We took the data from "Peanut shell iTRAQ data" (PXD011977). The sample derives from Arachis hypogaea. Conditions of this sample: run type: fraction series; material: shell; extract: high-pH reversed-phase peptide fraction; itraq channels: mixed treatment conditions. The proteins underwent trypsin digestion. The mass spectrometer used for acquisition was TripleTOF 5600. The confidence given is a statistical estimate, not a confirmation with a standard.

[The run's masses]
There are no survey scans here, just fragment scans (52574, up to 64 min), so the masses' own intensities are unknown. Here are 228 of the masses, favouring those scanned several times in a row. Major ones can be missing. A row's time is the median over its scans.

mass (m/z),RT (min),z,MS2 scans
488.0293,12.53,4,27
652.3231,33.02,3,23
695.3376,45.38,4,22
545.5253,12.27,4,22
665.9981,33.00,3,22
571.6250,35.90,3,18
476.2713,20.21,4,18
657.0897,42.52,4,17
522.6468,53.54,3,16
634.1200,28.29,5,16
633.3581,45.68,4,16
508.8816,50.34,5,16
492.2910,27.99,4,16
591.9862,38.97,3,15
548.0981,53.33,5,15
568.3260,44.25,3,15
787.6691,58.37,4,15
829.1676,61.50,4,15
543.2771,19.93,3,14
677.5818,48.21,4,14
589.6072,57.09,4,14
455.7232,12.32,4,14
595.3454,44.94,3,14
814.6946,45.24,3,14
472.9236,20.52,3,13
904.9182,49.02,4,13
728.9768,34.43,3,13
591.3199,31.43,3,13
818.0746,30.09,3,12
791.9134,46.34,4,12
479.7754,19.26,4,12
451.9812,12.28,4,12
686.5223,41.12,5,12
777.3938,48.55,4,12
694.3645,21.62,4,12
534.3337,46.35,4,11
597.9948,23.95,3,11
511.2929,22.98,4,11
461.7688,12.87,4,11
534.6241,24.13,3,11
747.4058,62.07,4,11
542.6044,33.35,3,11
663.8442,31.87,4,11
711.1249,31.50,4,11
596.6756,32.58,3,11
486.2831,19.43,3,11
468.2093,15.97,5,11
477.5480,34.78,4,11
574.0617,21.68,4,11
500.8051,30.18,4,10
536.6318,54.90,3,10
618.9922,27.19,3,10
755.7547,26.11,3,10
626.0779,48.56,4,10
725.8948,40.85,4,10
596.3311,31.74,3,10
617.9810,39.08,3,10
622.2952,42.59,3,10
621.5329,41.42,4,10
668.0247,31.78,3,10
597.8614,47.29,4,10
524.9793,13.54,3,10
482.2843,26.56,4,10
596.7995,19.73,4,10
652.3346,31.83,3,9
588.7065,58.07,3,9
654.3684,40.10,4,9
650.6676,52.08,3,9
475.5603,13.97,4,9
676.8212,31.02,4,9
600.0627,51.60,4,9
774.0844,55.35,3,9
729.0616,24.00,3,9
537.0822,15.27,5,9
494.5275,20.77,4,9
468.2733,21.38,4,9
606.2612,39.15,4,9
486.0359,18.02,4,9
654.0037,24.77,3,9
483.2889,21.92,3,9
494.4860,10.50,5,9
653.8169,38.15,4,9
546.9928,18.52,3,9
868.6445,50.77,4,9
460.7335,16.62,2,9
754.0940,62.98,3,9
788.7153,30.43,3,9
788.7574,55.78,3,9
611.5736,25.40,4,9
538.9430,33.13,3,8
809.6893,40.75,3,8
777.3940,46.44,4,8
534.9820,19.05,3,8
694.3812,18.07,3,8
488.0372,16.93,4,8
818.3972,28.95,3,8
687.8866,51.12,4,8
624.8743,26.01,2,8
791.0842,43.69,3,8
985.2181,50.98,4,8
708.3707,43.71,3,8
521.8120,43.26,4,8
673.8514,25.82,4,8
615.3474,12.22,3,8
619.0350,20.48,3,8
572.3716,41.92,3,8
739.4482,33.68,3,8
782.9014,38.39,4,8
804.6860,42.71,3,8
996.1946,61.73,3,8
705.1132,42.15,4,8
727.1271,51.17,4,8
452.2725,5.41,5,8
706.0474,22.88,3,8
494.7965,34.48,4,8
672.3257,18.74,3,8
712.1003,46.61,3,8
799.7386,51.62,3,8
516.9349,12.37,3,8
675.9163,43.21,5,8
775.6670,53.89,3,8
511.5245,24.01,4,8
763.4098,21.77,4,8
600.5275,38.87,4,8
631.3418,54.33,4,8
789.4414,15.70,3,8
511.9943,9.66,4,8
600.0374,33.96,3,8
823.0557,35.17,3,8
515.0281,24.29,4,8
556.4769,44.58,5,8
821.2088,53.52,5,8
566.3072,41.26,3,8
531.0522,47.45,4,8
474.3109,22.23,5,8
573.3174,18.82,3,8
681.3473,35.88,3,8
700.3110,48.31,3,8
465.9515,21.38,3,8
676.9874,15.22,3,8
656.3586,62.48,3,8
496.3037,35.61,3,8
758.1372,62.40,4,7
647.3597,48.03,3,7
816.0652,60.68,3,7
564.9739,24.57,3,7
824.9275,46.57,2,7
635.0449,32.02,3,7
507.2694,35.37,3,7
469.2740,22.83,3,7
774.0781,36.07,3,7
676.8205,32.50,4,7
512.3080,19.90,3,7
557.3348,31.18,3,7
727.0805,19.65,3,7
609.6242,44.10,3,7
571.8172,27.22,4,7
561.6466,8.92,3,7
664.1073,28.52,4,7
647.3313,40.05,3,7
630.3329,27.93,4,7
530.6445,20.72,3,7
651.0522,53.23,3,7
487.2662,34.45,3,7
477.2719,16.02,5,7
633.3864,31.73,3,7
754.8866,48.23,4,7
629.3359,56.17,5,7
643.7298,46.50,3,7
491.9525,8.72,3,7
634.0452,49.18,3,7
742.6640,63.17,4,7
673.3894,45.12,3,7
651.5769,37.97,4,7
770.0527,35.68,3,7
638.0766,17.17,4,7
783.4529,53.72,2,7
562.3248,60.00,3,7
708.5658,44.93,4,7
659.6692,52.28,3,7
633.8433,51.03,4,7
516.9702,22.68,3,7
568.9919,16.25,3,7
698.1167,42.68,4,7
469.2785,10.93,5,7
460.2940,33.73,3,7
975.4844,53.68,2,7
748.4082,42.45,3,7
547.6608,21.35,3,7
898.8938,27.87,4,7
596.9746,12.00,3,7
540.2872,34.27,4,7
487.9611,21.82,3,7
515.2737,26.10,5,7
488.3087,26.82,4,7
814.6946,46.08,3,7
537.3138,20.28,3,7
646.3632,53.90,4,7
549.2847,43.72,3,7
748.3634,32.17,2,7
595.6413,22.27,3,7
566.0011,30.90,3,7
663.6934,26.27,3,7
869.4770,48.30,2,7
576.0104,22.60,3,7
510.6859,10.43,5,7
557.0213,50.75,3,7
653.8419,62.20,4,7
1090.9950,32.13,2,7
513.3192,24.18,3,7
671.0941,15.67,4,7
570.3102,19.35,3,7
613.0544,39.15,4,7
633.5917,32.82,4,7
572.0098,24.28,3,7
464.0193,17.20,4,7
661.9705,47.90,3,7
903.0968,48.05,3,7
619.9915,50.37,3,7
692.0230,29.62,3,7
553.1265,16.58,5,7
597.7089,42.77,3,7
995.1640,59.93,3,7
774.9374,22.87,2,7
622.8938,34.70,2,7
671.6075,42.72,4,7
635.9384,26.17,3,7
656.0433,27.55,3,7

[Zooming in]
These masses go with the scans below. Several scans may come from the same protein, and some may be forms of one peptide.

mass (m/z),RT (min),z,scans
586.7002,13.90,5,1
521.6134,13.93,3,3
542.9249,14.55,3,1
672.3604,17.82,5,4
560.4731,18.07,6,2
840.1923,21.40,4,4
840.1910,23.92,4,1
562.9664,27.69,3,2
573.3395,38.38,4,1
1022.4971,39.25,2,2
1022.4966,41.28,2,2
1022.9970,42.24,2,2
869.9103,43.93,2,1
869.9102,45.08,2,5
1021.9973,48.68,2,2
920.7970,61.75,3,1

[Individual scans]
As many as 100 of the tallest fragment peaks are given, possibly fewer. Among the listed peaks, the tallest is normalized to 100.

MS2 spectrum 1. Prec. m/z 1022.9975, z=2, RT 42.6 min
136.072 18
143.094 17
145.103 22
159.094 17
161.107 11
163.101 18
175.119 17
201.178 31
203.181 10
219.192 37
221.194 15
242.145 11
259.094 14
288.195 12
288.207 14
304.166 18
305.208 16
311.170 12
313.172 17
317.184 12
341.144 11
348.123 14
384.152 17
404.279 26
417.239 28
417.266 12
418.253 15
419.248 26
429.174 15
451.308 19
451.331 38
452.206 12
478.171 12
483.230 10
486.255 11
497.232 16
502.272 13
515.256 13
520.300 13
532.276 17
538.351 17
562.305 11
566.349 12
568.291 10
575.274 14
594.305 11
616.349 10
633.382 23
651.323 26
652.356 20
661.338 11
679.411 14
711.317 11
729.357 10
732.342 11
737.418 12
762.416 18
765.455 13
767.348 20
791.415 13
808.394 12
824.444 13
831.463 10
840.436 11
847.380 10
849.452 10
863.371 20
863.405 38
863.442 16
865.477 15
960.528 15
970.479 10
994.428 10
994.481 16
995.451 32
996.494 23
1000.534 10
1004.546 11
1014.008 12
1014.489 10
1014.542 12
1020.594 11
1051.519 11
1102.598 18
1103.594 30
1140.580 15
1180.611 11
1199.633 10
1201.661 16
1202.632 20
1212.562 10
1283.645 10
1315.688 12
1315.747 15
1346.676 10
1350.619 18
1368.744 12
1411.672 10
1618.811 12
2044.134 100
Assignment: [iTRAQ8plex]-NTLEAAFN[Deamidated]AEFN[Deamidated]EIR (prob. 0.70); else [iTRAQ8plex]-NTLEAAFNAEFN[Deamidated]EIR with an M+1 precursor (prob. 0.05); else other (prob. 0.25)
Either deamidation, or the instrument picked a heavier isotope.
Peak annotations for the leading candidate: 175.119 -> y1, 288.207 -> y2, 417.239 -> y3, 419.248 -> b1, 515.256 -> y4-17, 520.300 -> b2, 532.276 -> y4, 616.349 -> b3-17, 633.382 -> b3, 661.338 -> y5-18, 762.416 -> b4, 808.394 -> y6, 994.428 -> y8, 1014.008 -> precursor-18^2, 1014.489 -> precursor-17^2, 1212.562 -> y10

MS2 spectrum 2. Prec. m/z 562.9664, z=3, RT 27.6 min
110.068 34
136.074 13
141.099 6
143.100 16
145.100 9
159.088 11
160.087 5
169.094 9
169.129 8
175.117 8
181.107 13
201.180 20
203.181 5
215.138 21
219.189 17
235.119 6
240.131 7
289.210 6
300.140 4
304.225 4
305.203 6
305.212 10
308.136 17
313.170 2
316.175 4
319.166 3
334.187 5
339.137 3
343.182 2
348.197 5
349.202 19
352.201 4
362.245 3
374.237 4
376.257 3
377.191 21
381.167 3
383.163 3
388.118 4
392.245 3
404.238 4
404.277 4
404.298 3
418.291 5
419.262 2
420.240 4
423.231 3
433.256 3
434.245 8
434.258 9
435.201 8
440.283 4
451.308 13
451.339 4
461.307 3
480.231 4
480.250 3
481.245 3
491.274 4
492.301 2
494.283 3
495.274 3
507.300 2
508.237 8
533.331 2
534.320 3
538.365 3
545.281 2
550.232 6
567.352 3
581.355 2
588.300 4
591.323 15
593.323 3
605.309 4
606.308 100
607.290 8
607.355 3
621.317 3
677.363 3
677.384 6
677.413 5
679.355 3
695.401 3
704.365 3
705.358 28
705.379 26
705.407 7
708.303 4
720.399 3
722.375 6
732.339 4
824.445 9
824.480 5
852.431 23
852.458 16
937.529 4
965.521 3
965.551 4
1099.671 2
Assignment: [iTRAQ8plex]-EGDVFIMPAAHPV (prob. 0.99)
Peak annotations: 110.068 -> immonium H, 215.138 -> y2, 300.140 -> int. MPA, 305.212 -> tag ion, 334.187 -> y3-18, 352.201 -> y3, 377.191 -> int. PAAH, 423.231 -> y4, 434.258 -> b1, 491.274 -> b2, 588.300 -> b3-18, 591.323 -> y6, 606.308 -> b3, 705.379 -> b4, 722.375 -> y7, 824.445 -> a5, 852.431 -> b5, 937.529 -> a6, 965.521 -> b6

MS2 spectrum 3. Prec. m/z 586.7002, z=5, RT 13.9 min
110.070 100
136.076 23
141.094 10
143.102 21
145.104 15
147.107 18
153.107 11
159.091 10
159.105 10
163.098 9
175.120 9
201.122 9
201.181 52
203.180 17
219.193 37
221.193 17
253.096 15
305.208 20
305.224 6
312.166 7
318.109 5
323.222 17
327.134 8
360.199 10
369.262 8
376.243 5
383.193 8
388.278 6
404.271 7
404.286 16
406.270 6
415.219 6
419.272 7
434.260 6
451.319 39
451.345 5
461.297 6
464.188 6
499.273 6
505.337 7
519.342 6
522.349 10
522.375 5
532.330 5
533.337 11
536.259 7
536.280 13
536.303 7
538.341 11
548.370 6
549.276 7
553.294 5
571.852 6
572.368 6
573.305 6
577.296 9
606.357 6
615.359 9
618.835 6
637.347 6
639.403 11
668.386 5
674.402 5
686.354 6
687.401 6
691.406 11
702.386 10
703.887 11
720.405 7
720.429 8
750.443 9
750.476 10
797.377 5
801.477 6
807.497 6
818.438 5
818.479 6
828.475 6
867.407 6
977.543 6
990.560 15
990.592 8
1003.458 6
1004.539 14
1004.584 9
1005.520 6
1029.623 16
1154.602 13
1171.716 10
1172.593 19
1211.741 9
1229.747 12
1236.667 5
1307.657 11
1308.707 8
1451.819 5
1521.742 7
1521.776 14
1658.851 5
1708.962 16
Assignment: [iTRAQ8plex]-VETGHQDTVHDVAMDYYGK[iTRAQ8plex]R (prob. 0.99)
Peak annotations: 110.070 -> immonium H, 136.076 -> immonium Y, 175.120 -> y1, 404.286 -> b1, 505.337 -> a2, 533.337 -> b2, 536.280 -> b7^2, 553.294 -> y6^2, 618.835 -> y7^2, 691.406 -> b4, 703.887 -> y9^2, 990.560 -> y5, 1154.602 -> b8-18, 1172.593 -> b8, 1236.667 -> y7, 1307.657 -> y8, 1521.776 -> y10, 1658.851 -> y11

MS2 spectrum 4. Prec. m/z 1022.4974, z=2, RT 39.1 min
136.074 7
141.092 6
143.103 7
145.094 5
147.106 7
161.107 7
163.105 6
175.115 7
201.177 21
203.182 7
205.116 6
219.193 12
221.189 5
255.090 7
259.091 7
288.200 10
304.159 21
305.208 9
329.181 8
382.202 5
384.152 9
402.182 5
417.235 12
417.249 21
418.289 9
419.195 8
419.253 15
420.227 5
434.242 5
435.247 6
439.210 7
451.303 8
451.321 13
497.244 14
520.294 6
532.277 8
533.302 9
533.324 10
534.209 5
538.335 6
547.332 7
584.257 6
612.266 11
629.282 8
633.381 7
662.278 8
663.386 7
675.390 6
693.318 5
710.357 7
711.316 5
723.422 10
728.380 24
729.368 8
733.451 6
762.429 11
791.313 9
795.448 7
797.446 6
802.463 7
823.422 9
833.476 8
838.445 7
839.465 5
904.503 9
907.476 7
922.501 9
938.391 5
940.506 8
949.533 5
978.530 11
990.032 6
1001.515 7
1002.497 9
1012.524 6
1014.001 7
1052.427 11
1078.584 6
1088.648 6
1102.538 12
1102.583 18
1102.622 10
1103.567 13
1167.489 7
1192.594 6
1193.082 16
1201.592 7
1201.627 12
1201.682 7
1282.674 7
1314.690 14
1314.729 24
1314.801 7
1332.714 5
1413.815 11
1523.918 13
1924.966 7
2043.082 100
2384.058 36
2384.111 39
Assignment: [iTRAQ8plex]-NTLEAAFNAEFN[Deamidated]EIR (prob. 0.80); else other (prob. 0.20)
Peak annotations: 288.200 -> y2, 417.249 -> y3, 419.253 -> b1, 497.244 -> y8^2, 520.294 -> b2, 532.277 -> y4, 633.381 -> b3, 762.429 -> b4, 833.476 -> b5, 904.503 -> b6, 1014.001 -> precursor-17^2

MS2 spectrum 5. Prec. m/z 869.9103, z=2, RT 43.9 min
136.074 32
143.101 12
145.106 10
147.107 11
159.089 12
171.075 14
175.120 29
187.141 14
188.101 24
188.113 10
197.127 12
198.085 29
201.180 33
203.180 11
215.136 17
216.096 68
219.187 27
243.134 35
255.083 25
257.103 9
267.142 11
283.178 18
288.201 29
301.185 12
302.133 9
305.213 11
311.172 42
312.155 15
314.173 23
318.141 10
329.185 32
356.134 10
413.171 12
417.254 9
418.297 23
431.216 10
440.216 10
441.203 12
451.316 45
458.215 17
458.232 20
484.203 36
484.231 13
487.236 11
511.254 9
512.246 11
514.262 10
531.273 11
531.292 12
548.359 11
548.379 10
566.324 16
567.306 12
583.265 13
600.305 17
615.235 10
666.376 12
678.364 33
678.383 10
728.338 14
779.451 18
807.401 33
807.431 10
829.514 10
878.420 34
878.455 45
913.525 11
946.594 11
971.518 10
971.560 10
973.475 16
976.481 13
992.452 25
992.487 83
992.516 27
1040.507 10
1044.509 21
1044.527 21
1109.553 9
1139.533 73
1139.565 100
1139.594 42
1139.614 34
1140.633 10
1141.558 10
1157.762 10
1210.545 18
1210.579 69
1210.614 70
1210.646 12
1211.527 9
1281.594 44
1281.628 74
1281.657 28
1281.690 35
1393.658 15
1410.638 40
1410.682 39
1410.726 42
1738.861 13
Assignment: NTLEAAFNAEFNEIR (prob. 0.99)
Peak annotations: 175.120 -> y1, 188.101 -> a2, 198.085 -> b2-18, 216.096 -> b2, 288.201 -> y2, 301.185 -> a3, 311.172 -> b3-18, 312.155 -> b3-17, 314.173 -> int. LEA, 329.185 -> b3, 417.254 -> y3, 431.216 -> y7-17^2, 440.216 -> b4-18, 441.203 -> b4-17, 458.232 -> b4, 511.254 -> b5-18, 512.246 -> b5-17, 514.262 -> y4-17, 531.292 -> y4, 583.265 -> b6-17, 600.305 -> b6, 678.364 -> y5, 807.401 -> y6, 878.420 -> y7, 992.487 -> y8, 1139.533 -> y9, 1210.579 -> y10, 1281.628 -> y11, 1393.658 -> y12-17, 1410.682 -> y12, 1738.861 -> precursor

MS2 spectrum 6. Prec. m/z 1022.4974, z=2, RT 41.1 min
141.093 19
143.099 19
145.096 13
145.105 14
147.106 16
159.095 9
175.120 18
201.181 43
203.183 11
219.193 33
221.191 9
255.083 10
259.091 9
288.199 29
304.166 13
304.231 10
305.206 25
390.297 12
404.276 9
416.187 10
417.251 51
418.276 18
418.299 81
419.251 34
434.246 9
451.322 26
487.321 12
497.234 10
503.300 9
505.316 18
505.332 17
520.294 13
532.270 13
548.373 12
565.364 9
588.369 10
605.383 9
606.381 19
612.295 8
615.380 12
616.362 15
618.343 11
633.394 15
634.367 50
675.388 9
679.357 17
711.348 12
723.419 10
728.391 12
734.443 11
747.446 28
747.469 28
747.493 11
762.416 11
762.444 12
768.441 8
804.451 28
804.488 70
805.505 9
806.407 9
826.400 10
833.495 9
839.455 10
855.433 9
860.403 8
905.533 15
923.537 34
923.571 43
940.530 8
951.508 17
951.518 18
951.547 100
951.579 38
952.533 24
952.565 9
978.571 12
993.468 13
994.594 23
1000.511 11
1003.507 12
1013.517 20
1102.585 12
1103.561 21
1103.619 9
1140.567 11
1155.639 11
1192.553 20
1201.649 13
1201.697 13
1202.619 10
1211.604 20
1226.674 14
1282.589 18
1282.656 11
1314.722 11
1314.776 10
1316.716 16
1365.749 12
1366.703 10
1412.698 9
Compared with scan 5, the neutral mass is about 305.17 Da heavier. The peaks in common include that scan's y1, y2 and y3.
Assignment: [iTRAQ8plex]-NTLEAAFNAEFN[Deamidated]EIR (prob. 0.98)
Peak annotations: 175.120 -> y1, 288.199 -> y2, 417.251 -> y3, 419.251 -> b1, 497.234 -> y8^2, 520.294 -> b2, 532.270 -> y4, 605.383 -> a3, 615.380 -> b3-18, 616.362 -> b3-17, 633.394 -> b3, 762.416 -> b4, 993.468 -> y8, 1013.517 -> precursor-18^2, 1282.589 -> y11

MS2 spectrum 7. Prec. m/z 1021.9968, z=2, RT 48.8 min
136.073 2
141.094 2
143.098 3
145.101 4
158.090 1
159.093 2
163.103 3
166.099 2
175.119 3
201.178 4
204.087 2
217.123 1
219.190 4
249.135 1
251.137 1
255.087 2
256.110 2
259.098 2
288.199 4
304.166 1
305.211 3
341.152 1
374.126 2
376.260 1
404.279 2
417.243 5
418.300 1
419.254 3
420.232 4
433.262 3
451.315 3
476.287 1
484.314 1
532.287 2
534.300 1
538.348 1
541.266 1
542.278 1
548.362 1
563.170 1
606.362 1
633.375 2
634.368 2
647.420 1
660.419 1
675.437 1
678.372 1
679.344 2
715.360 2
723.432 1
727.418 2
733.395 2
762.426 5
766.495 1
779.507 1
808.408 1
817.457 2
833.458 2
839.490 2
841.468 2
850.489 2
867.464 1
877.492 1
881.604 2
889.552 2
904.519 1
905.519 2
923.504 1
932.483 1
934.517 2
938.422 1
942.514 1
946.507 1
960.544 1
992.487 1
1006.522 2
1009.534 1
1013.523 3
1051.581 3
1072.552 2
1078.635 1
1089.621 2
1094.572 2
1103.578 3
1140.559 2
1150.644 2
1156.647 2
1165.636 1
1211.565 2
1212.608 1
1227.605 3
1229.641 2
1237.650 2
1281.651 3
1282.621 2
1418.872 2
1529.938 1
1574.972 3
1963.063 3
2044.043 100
Against scan 5, this peptide measures about 304.17 Da heavier. Recurring here: that scan's y1, y2, y3 and y8.
Assignment: [iTRAQ8plex]-NTLEAAFNAEFNEIR (prob. 0.90)
Peak annotations: 158.090 -> y1-17, 175.119 -> y1, 288.199 -> y2, 305.211 -> tag ion, 417.243 -> y3, 419.254 -> b1, 633.375 -> b3, 762.426 -> b4, 833.458 -> b5, 904.519 -> b6, 992.487 -> y8, 1013.523 -> precursor-17^2, 1051.581 -> b7, 1165.636 -> b8

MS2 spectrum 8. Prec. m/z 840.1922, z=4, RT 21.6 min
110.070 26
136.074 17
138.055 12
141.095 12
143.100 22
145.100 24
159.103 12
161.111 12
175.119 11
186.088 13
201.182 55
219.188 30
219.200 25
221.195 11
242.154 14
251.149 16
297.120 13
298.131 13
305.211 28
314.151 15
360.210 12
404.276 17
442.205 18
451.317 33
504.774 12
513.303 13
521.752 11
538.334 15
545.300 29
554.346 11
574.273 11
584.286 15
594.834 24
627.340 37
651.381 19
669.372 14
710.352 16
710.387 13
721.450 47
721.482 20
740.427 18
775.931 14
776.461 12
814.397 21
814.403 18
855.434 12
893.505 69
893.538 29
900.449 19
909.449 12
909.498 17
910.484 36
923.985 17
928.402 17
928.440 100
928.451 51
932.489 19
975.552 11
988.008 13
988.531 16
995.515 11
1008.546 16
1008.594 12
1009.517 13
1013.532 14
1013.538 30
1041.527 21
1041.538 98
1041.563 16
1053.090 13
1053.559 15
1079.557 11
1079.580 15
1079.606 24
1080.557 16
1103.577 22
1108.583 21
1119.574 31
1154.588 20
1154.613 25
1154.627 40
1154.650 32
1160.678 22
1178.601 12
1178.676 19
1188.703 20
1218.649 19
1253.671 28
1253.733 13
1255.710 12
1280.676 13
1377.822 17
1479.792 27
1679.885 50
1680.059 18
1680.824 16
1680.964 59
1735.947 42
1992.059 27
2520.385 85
Assignment: [iTRAQ8plex]-HADADNILVIQQGQATVTVAN[Deamidated]GN[Deamidated]NRK[iTRAQ8plex] (prob. 0.98)
Peak annotations: 110.070 -> immonium H, 305.211 -> tag ion, 442.205 -> int. QQGQ, 451.317 -> y1, 504.774 -> y6^2, 513.303 -> b2, 627.340 -> b9^2, 721.450 -> y3, 775.931 -> y12^2, 814.397 -> b5, 893.505 -> y5, 900.449 -> a6, 923.985 -> y15-17^2, 928.440 -> b6, 932.489 -> y15^2, 988.008 -> y16-17^2, 1008.546 -> y6, 1013.532 -> a7, 1041.527 -> b7, 1079.580 -> y7, 1154.613 -> b8, 1253.671 -> b9, 1479.792 -> y11, 1679.885 -> b13, 1735.947 -> y14, 1992.059 -> y16

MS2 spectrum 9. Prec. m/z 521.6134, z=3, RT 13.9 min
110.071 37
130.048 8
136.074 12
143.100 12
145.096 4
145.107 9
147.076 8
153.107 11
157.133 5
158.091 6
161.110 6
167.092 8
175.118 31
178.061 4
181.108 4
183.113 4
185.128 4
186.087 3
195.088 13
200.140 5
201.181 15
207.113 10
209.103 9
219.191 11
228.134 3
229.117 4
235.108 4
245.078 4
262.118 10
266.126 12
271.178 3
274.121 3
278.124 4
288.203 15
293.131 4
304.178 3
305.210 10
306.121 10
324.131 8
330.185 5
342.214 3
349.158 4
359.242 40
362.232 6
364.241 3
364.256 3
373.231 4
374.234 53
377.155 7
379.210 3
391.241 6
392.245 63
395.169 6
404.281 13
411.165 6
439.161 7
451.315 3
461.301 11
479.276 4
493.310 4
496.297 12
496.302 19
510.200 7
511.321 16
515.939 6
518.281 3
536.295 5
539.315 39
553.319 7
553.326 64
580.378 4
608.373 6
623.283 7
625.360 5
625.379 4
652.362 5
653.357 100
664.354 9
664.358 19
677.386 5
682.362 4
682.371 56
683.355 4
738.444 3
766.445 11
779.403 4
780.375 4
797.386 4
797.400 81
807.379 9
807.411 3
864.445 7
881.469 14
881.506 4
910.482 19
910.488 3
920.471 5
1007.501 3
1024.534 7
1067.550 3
Assignment: [iTRAQ8plex]-SFNLDEGHALR (prob. 0.99)
Peak annotations: 110.071 -> immonium H, 157.133 -> int. AL-28, 158.091 -> y1-17, 167.092 -> int. GH-28, 175.118 -> y1, 181.108 -> int. HA-28, 185.128 -> int. AL, 195.088 -> int. GH, 200.140 -> int. NL-28, 209.103 -> int. HA, 228.134 -> int. NL, 229.117 -> int. LD, 245.078 -> int. DE, 262.118 -> int. FN, 266.126 -> int. GHA, 271.178 -> y2-17, 288.203 -> y2, 306.121 -> int. EGH-18, 324.131 -> int. EGH, 342.214 -> y3-17, 359.242 -> y3, 364.256 -> a1, 379.210 -> int. GHAL, 392.245 -> b1, 395.169 -> int. EGHA, 439.161 -> int. DEGH, 479.276 -> y4-17, 496.297 -> y4, 511.321 -> a2, 515.939 -> precursor-17^3, 536.295 -> y5-17, 539.315 -> b2, 553.319 -> y5, 625.360 -> a3, 653.357 -> b3, 664.354 -> y6-18, 682.362 -> y6, 738.444 -> a4, 766.445 -> b4, 780.375 -> y7-17, 797.386 -> y7, 864.445 -> b5-17, 881.469 -> b5, 910.482 -> y8, 1007.501 -> y9-17, 1024.534 -> y9, 1067.550 -> b7

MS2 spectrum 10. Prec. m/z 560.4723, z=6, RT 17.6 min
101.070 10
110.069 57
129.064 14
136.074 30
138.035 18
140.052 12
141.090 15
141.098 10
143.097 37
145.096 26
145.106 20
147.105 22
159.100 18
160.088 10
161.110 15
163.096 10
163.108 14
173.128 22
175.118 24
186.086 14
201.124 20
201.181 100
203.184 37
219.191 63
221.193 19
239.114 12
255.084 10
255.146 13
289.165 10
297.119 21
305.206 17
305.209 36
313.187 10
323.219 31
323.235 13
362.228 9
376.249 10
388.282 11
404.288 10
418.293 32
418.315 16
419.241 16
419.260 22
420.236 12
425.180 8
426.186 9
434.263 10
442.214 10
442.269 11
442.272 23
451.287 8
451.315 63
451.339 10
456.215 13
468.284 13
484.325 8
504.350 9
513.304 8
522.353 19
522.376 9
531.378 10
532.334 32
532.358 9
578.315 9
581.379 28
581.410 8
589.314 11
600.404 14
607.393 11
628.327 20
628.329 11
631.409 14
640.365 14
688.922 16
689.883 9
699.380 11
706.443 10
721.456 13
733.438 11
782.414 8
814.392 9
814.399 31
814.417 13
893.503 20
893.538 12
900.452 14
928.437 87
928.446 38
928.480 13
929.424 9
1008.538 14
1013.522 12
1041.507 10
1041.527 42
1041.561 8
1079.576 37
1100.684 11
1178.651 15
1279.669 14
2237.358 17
The same neutral mass as scan 8, in a different charge state, but 4 min earlier. Recurring here: that scan's b5, b6, b7, y1, y3, y5, y6 and y7.
Assignment: [iTRAQ8plex]-HADADNILVIQQGQATVTVAN[Deamidated]GN[Deamidated]NRK[iTRAQ8plex] (prob. 0.95)
Peak annotations: 101.070 -> immonium Q, 110.069 -> immonium H, 442.272 -> b1, 451.315 -> y1, 456.215 -> b6-17^2, 513.304 -> b2, 628.329 -> b3, 689.883 -> y10^2, 699.380 -> b4, 721.456 -> y3, 814.399 -> b5, 893.503 -> y5, 900.452 -> a6, 928.446 -> b6, 1008.538 -> y6, 1041.527 -> b7, 1079.576 -> y7, 1178.651 -> y8, 1279.669 -> y9

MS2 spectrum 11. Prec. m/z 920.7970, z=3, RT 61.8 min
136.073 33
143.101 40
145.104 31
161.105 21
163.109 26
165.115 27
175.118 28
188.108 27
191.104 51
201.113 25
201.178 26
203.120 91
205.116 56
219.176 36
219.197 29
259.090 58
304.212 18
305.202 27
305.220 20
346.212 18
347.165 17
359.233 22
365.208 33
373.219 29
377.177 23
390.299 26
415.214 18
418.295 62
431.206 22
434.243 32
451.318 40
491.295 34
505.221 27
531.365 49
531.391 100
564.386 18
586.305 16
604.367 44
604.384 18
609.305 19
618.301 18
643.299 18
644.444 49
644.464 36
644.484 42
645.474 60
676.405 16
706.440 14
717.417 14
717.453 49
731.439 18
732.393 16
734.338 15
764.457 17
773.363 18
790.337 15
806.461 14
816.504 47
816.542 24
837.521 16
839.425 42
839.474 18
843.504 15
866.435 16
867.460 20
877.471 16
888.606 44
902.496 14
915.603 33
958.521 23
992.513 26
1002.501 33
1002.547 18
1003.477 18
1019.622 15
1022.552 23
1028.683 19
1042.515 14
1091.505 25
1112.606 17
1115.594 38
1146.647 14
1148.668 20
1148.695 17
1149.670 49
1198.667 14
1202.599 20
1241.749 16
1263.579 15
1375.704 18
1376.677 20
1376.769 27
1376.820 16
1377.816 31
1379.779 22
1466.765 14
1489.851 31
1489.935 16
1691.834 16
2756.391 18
Assignment: [iTRAQ8plex]-WLLVVLNDGDESLYYTTDALR (prob. 0.90)
Peak annotations: 175.118 -> y1, 359.233 -> y3, 491.295 -> b1, 604.384 -> b2, 717.453 -> b3, 816.542 -> b4, 839.425 -> y7, 915.603 -> b5, 1002.501 -> y8, 1028.683 -> b6, 1115.594 -> y9, 1202.599 -> y10

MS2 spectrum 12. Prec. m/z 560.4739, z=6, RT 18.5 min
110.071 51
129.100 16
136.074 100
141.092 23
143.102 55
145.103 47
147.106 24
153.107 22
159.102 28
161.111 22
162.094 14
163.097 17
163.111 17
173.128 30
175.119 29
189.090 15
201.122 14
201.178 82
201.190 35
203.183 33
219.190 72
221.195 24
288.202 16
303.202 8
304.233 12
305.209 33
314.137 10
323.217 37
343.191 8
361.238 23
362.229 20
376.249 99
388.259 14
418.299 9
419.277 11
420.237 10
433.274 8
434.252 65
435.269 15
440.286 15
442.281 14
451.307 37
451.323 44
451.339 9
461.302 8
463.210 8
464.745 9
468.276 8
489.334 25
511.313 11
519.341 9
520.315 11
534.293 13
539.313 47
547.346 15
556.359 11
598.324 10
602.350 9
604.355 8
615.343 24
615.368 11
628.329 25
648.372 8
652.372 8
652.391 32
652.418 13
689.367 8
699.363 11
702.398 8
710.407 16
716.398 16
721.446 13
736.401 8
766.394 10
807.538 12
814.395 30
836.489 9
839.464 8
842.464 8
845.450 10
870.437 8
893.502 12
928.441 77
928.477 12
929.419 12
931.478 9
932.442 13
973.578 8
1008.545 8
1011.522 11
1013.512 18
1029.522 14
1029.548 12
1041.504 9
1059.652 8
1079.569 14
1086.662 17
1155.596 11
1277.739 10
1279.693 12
Assignment: [iTRAQ8plex]-HADADNILVIQQGQATVTVAN[Deamidated]GN[Deamidated]NRK[iTRAQ8plex] (prob. 0.40); else [iTRAQ8plex]-HADADNILVIQQGQATVTVAN[Deamidated]GNN[Deamidated]RK[iTRAQ8plex] (prob. 0.15); else [iTRAQ8plex]-AYYEK[iTRAQ8plex]IAGVFEMNFPRK[iTRAQ8plex]PER (prob. 0.10); else other (prob. 0.35)
Peak annotations for the leading candidate: 110.071 -> immonium H, 361.238 -> y3^2, 451.323 -> y1, 628.329 -> b3, 699.363 -> b4, 814.395 -> b5, 836.489 -> y4, 893.502 -> y5, 928.441 -> b6, 931.478 -> b15-17^2, 1008.545 -> y6, 1079.569 -> y7, 1279.693 -> y9

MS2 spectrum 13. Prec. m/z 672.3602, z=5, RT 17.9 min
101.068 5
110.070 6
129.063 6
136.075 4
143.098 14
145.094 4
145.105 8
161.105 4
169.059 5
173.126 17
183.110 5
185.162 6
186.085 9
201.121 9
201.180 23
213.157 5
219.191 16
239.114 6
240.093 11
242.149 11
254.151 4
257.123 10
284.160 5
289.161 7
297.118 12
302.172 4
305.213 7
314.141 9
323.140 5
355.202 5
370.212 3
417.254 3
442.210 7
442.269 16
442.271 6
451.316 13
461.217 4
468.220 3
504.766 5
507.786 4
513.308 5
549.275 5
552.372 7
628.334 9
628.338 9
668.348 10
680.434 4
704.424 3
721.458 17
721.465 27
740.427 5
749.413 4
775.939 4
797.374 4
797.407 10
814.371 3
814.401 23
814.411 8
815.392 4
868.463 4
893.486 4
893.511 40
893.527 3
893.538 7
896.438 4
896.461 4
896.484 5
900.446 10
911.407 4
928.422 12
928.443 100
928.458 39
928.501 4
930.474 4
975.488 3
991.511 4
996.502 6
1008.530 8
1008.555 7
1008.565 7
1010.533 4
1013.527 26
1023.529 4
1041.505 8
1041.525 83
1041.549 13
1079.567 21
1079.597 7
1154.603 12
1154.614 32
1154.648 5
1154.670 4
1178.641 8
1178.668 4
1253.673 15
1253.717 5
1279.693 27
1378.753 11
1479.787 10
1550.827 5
The same neutral mass as scan 8, in a different charge state, but 4 min earlier. Shared peaks include that scan's y1, y3, y5, y6, y6^2, y7, y11 and y12^2.
Assignment: [iTRAQ8plex]-HADADNILVIQQGQATVTVAN[Deamidated]GN[Deamidated]NRK[iTRAQ8plex] (prob. 0.99)
Peak annotations: 110.070 -> immonium H, 185.162 -> int. LV-28, 201.121 -> int. TV, 213.157 -> int. LV, 242.149 -> int. IQ, 257.123 -> int. QQ, 284.160 -> int. TVT-18, 302.172 -> int. TVT, 305.213 -> tag ion, 442.271 -> b1, 451.316 -> y1, 504.766 -> y6^2, 513.308 -> b2, 628.334 -> b3, 704.424 -> y3-17, 721.465 -> y3, 775.939 -> y12^2, 814.401 -> b5, 868.463 -> y14^2, 893.511 -> y5, 900.446 -> a6, 911.407 -> b6-17, 928.443 -> b6, 991.511 -> y6-17, 1008.530 -> y6, 1013.527 -> a7, 1023.529 -> b7-18, 1041.525 -> b7, 1079.567 -> y7, 1154.614 -> b8, 1178.641 -> y8, 1253.673 -> b9, 1279.693 -> y9, 1378.753 -> y10, 1479.787 -> y11, 1550.827 -> y12

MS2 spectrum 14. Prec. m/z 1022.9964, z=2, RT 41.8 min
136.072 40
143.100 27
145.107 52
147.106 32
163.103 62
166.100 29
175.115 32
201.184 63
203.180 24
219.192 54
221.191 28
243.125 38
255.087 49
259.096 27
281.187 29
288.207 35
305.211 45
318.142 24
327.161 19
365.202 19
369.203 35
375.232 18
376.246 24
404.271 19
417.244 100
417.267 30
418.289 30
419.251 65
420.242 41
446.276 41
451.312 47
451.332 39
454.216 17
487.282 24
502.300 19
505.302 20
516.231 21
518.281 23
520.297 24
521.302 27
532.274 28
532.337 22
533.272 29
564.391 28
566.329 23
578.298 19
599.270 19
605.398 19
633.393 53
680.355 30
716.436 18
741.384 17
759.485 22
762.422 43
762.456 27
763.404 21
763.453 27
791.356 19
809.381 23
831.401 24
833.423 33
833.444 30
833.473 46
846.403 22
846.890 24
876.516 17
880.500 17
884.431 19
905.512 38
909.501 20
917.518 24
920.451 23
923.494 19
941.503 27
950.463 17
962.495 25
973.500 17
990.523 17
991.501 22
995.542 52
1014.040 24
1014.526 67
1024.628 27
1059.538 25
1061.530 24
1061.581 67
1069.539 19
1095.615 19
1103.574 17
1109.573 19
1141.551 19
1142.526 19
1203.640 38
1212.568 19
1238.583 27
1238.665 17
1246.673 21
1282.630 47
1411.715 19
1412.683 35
Assignment: [iTRAQ8plex]-NTLEAAFNAEFN[Deamidated]EIR with an M+1 precursor (prob. 0.70); else [iTRAQ8plex]-NTLEAAFN[Deamidated]AEFN[Deamidated]EIR (prob. 0.15); else other (prob. 0.15)
Either deamidation, or the instrument picked a heavier isotope.
Peak annotations for the leading candidate: 288.207 -> y2, 417.244 -> y3, 419.251 -> b1, 502.300 -> b2-18, 520.297 -> b2, 521.302 -> b2 M+1, 532.274 -> y4, 605.398 -> a3, 633.393 -> b3, 762.422 -> b4, 791.356 -> y6-17, 833.473 -> b5, 1282.630 -> y11

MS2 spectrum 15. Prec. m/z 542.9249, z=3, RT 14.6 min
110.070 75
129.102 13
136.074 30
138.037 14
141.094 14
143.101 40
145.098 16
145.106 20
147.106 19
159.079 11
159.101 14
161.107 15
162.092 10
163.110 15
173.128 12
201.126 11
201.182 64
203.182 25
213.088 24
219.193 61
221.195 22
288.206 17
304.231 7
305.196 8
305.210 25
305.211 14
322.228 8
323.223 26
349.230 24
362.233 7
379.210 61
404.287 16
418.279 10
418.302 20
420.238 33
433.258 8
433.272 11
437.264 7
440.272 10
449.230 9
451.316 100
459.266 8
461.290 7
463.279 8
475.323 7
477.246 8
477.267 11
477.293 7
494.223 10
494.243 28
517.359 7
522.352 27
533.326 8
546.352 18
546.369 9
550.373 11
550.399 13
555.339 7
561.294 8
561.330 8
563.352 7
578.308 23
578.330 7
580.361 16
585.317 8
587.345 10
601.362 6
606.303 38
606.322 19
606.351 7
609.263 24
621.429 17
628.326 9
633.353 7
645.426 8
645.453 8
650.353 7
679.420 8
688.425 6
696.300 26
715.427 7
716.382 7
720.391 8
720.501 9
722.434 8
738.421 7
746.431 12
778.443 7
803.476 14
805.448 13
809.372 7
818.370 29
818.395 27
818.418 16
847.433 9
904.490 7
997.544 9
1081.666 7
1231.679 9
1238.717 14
Assignment: [iTRAQ8plex]-DGEPDLSN[Deamidated]N[Deamidated]FGR (prob. 0.99)
Peak annotations: 305.211 -> tag ion, 379.210 -> y3, 420.238 -> b1, 477.267 -> b2, 494.243 -> y4, 578.308 -> a3, 606.303 -> b3, 609.263 -> y5, 696.300 -> y6, 809.372 -> y7, 818.395 -> b5

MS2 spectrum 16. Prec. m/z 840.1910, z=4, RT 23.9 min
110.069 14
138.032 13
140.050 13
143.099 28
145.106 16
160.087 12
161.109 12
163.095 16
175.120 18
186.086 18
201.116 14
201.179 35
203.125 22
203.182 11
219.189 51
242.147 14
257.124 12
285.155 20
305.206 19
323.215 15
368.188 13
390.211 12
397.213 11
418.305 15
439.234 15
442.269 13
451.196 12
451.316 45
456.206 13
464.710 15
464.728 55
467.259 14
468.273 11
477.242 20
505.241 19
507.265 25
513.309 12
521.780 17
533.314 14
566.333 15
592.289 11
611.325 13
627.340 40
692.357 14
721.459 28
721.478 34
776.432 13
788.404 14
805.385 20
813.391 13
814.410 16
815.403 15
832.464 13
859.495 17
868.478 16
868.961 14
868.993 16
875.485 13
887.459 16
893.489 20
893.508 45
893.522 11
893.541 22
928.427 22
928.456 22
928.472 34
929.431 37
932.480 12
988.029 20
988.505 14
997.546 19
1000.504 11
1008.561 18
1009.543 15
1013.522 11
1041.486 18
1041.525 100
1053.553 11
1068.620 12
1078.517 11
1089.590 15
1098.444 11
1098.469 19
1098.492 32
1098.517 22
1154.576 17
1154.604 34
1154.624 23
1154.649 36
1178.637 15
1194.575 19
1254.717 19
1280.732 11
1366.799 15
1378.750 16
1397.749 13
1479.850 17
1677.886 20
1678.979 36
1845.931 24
The same precursor as scan 8, but 2 min later. Shared peaks include that scan's b2, b7, b8, b9^2, y1, y3, y5 and y15^2.
Assignment: [iTRAQ8plex]-HADADNILVIQQGQATVTVAN[Deamidated]GN[Deamidated]NRK[iTRAQ8plex] (prob. 0.95)
Peak annotations: 110.069 -> immonium H, 257.124 -> int. GQA, 442.269 -> b1, 451.316 -> y1, 456.206 -> b6-17^2, 464.728 -> b6^2, 513.309 -> b2, 627.340 -> b9^2, 721.459 -> y3, 893.508 -> y5, 932.480 -> y15^2, 1013.522 -> a7, 1041.525 -> b7, 1154.604 -> b8, 1178.637 -> y8, 1378.750 -> y10

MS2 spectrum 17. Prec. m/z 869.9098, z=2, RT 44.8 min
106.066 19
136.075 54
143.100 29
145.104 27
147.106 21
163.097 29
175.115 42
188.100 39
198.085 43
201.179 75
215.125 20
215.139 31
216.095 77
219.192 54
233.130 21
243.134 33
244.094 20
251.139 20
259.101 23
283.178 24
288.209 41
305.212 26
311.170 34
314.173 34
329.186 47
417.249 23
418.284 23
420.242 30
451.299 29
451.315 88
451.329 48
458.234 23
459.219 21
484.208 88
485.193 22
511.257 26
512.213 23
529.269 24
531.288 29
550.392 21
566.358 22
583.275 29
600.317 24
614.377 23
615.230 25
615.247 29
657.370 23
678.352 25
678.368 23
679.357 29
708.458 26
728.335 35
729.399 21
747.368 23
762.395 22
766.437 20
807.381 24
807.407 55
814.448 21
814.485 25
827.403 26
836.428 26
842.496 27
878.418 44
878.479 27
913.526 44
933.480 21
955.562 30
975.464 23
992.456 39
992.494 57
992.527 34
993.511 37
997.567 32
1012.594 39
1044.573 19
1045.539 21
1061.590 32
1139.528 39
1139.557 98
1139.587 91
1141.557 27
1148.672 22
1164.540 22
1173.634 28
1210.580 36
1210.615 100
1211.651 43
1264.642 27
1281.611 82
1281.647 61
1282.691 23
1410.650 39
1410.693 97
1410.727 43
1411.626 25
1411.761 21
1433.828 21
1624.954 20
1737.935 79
Same precursor as scan 5. Shared peaks include scan 5's y3, y4, y5, y6, y8, y9, y10 and y11.
Assignment: NTLEAAFNAEFNEIR (prob. 0.99)
Peak annotations: 188.100 -> a2, 198.085 -> b2-18, 216.095 -> b2, 311.170 -> b3-18, 314.173 -> int. LEA, 329.186 -> b3, 417.249 -> y3, 511.257 -> b5-18, 529.269 -> b5, 531.288 -> y4, 583.275 -> b6-17, 678.352 -> y5, 747.368 -> b7, 807.407 -> y6, 975.464 -> y8-17, 992.494 -> y8, 1139.557 -> y9, 1210.580 -> y10, 1281.611 -> y11, 1410.650 -> y12

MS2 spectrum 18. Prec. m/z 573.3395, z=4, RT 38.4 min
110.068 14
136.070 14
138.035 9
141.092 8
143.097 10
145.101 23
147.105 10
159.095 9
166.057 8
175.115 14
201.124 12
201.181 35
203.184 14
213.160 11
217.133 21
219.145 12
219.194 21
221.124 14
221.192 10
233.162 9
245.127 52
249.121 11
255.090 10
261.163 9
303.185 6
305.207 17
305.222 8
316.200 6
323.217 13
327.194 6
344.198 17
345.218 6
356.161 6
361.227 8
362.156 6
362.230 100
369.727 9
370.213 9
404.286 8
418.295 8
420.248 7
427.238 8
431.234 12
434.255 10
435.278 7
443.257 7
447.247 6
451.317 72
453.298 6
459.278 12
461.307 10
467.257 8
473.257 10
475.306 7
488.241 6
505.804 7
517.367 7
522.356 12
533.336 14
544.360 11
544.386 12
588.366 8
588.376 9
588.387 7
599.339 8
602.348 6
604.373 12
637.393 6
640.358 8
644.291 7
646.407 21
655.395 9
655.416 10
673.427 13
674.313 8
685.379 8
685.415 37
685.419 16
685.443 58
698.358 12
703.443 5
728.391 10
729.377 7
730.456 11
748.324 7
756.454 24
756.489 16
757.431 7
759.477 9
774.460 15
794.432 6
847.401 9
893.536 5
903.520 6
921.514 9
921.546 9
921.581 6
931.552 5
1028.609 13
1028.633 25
Assignment: [iTRAQ8plex]-GPITTFIVEPFVPHK[iTRAQ8plex] (prob. 0.99)
Peak annotations: 110.068 -> immonium H, 362.230 -> b1, 451.317 -> y1, 459.278 -> b2, 544.386 -> a3, 588.376 -> y2, 655.416 -> b4-18, 673.427 -> b4, 685.415 -> y9^2, 685.419 -> y3, 756.454 -> b5-18, 774.460 -> b5, 893.536 -> a6, 903.520 -> b6-18, 921.546 -> b6, 931.552 -> y5, 1028.609 -> y6

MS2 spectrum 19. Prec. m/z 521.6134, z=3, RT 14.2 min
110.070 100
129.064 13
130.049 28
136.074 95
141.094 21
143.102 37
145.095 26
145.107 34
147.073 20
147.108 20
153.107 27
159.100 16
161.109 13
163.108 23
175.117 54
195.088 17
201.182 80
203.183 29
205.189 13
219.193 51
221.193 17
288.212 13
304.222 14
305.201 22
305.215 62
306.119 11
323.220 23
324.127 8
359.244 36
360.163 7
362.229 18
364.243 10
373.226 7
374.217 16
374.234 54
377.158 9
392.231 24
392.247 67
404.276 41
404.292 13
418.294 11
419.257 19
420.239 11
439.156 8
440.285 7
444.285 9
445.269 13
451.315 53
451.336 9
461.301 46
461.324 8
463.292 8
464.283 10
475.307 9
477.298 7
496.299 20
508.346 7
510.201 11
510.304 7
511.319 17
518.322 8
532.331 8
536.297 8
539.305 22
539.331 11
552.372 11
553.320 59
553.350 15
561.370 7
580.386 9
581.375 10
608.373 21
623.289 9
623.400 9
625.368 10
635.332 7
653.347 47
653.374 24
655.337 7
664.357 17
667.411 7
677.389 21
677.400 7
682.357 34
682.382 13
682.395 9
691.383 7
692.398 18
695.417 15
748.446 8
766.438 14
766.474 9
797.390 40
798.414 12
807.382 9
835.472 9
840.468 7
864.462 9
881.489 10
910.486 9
The same precursor as scan 9 and at about the same time. Recurring here: scan 9's b4, y1, y3, y4, y5, y6, y7 and y8.
Assignment: [iTRAQ8plex]-SFNLDEGHALR (prob. 0.99)
Peak annotations: 110.070 -> immonium H, 175.117 -> y1, 305.215 -> tag ion, 306.119 -> int. EGH-18, 324.127 -> int. EGH, 359.244 -> y3, 364.243 -> a1, 392.247 -> b1, 439.156 -> int. DEGH, 496.299 -> y4, 511.319 -> a2, 536.297 -> y5-17, 539.305 -> b2, 553.320 -> y5, 625.368 -> a3, 653.347 -> b3, 664.357 -> y6-18, 682.357 -> y6, 766.438 -> b4, 797.390 -> y7, 910.486 -> y8

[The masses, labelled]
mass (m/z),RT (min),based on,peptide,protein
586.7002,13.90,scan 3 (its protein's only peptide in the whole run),[iTRAQ8plex]-VETGHQDTVHDVAMDYYGK[iTRAQ8plex]R,Phosphatidate cytidylyltransferase (A0A445C3C3) (rests on one peptide)
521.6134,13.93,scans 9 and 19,[iTRAQ8plex]-SFNLDEGHALR,"Allergen Ara h 1, clone P17 (P43237)"
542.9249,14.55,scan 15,[iTRAQ8plex]-DGEPDLSN[Deamidated]N[Deamidated]FGR,"Allergen Ara h 1, clone P17 (P43237)"
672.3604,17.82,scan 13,[iTRAQ8plex]-HADADNILVIQQGQATVTVAN[Deamidated]GN[Deamidated]NRK[iTRAQ8plex],"Allergen Ara h 1, clone P17 (P43237)"
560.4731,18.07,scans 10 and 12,[iTRAQ8plex]-HADADNILVIQQGQATVTVAN[Deamidated]GN[Deamidated]NRK[iTRAQ8plex],"Allergen Ara h 1, clone P17 (P43237)"
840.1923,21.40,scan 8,[iTRAQ8plex]-HADADNILVIQQGQATVTVAN[Deamidated]GN[Deamidated]NRK[iTRAQ8plex],"Allergen Ara h 1, clone P17 (P43237)"
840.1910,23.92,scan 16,[iTRAQ8plex]-HADADNILVIQQGQATVTVAN[Deamidated]GN[Deamidated]NRK[iTRAQ8plex],"Allergen Ara h 1, clone P17 (P43237)"
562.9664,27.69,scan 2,[iTRAQ8plex]-EGDVFIMPAAHPV,"Allergen Ara h 1, clone P17 (P43237)"
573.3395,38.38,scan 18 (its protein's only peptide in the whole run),[iTRAQ8plex]-GPITTFIVEPFVPHK[iTRAQ8plex],ATP citrate synthase (A0A445D8E6) (rests on one peptide)
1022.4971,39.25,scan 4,[iTRAQ8plex]-NTLEAAFNAEFN[Deamidated]EIR (uncertain),"Allergen Ara h 1, clone P17 (P43237), if the peptide is right"
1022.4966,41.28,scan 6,[iTRAQ8plex]-NTLEAAFNAEFN[Deamidated]EIR,"Allergen Ara h 1, clone P17 (P43237)"
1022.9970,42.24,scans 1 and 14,[iTRAQ8plex]-NTLEAAFNAEFN[Deamidated]EIR with an M+1 precursor (uncertain),"Allergen Ara h 1, clone P17 (P43237)"
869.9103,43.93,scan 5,NTLEAAFNAEFNEIR,"Allergen Ara h 1, clone P17 (P43237)"
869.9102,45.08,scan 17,NTLEAAFNAEFNEIR,"Allergen Ara h 1, clone P17 (P43237)"
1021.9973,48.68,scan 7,[iTRAQ8plex]-NTLEAAFNAEFNEIR,"Allergen Ara h 1, clone P17 (P43237)"
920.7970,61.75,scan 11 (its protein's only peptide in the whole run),[iTRAQ8plex]-WLLVVLNDGDESLYYTTDALR,Uncharacterized protein (A0A445DQH3) (rests on one peptide)

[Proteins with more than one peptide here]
- Scans 2, 5, 6, 7, 8, 9, 10, 13, 14, 15, 16, 17 and 19: 5 peptides of Allergen Ara h 1, clone P17 (P43237). These scans cover residues 223-259, 313-327, 394-405 and 501-513 of its 614 residues. Scans 1, 4 and 12 may belong here too.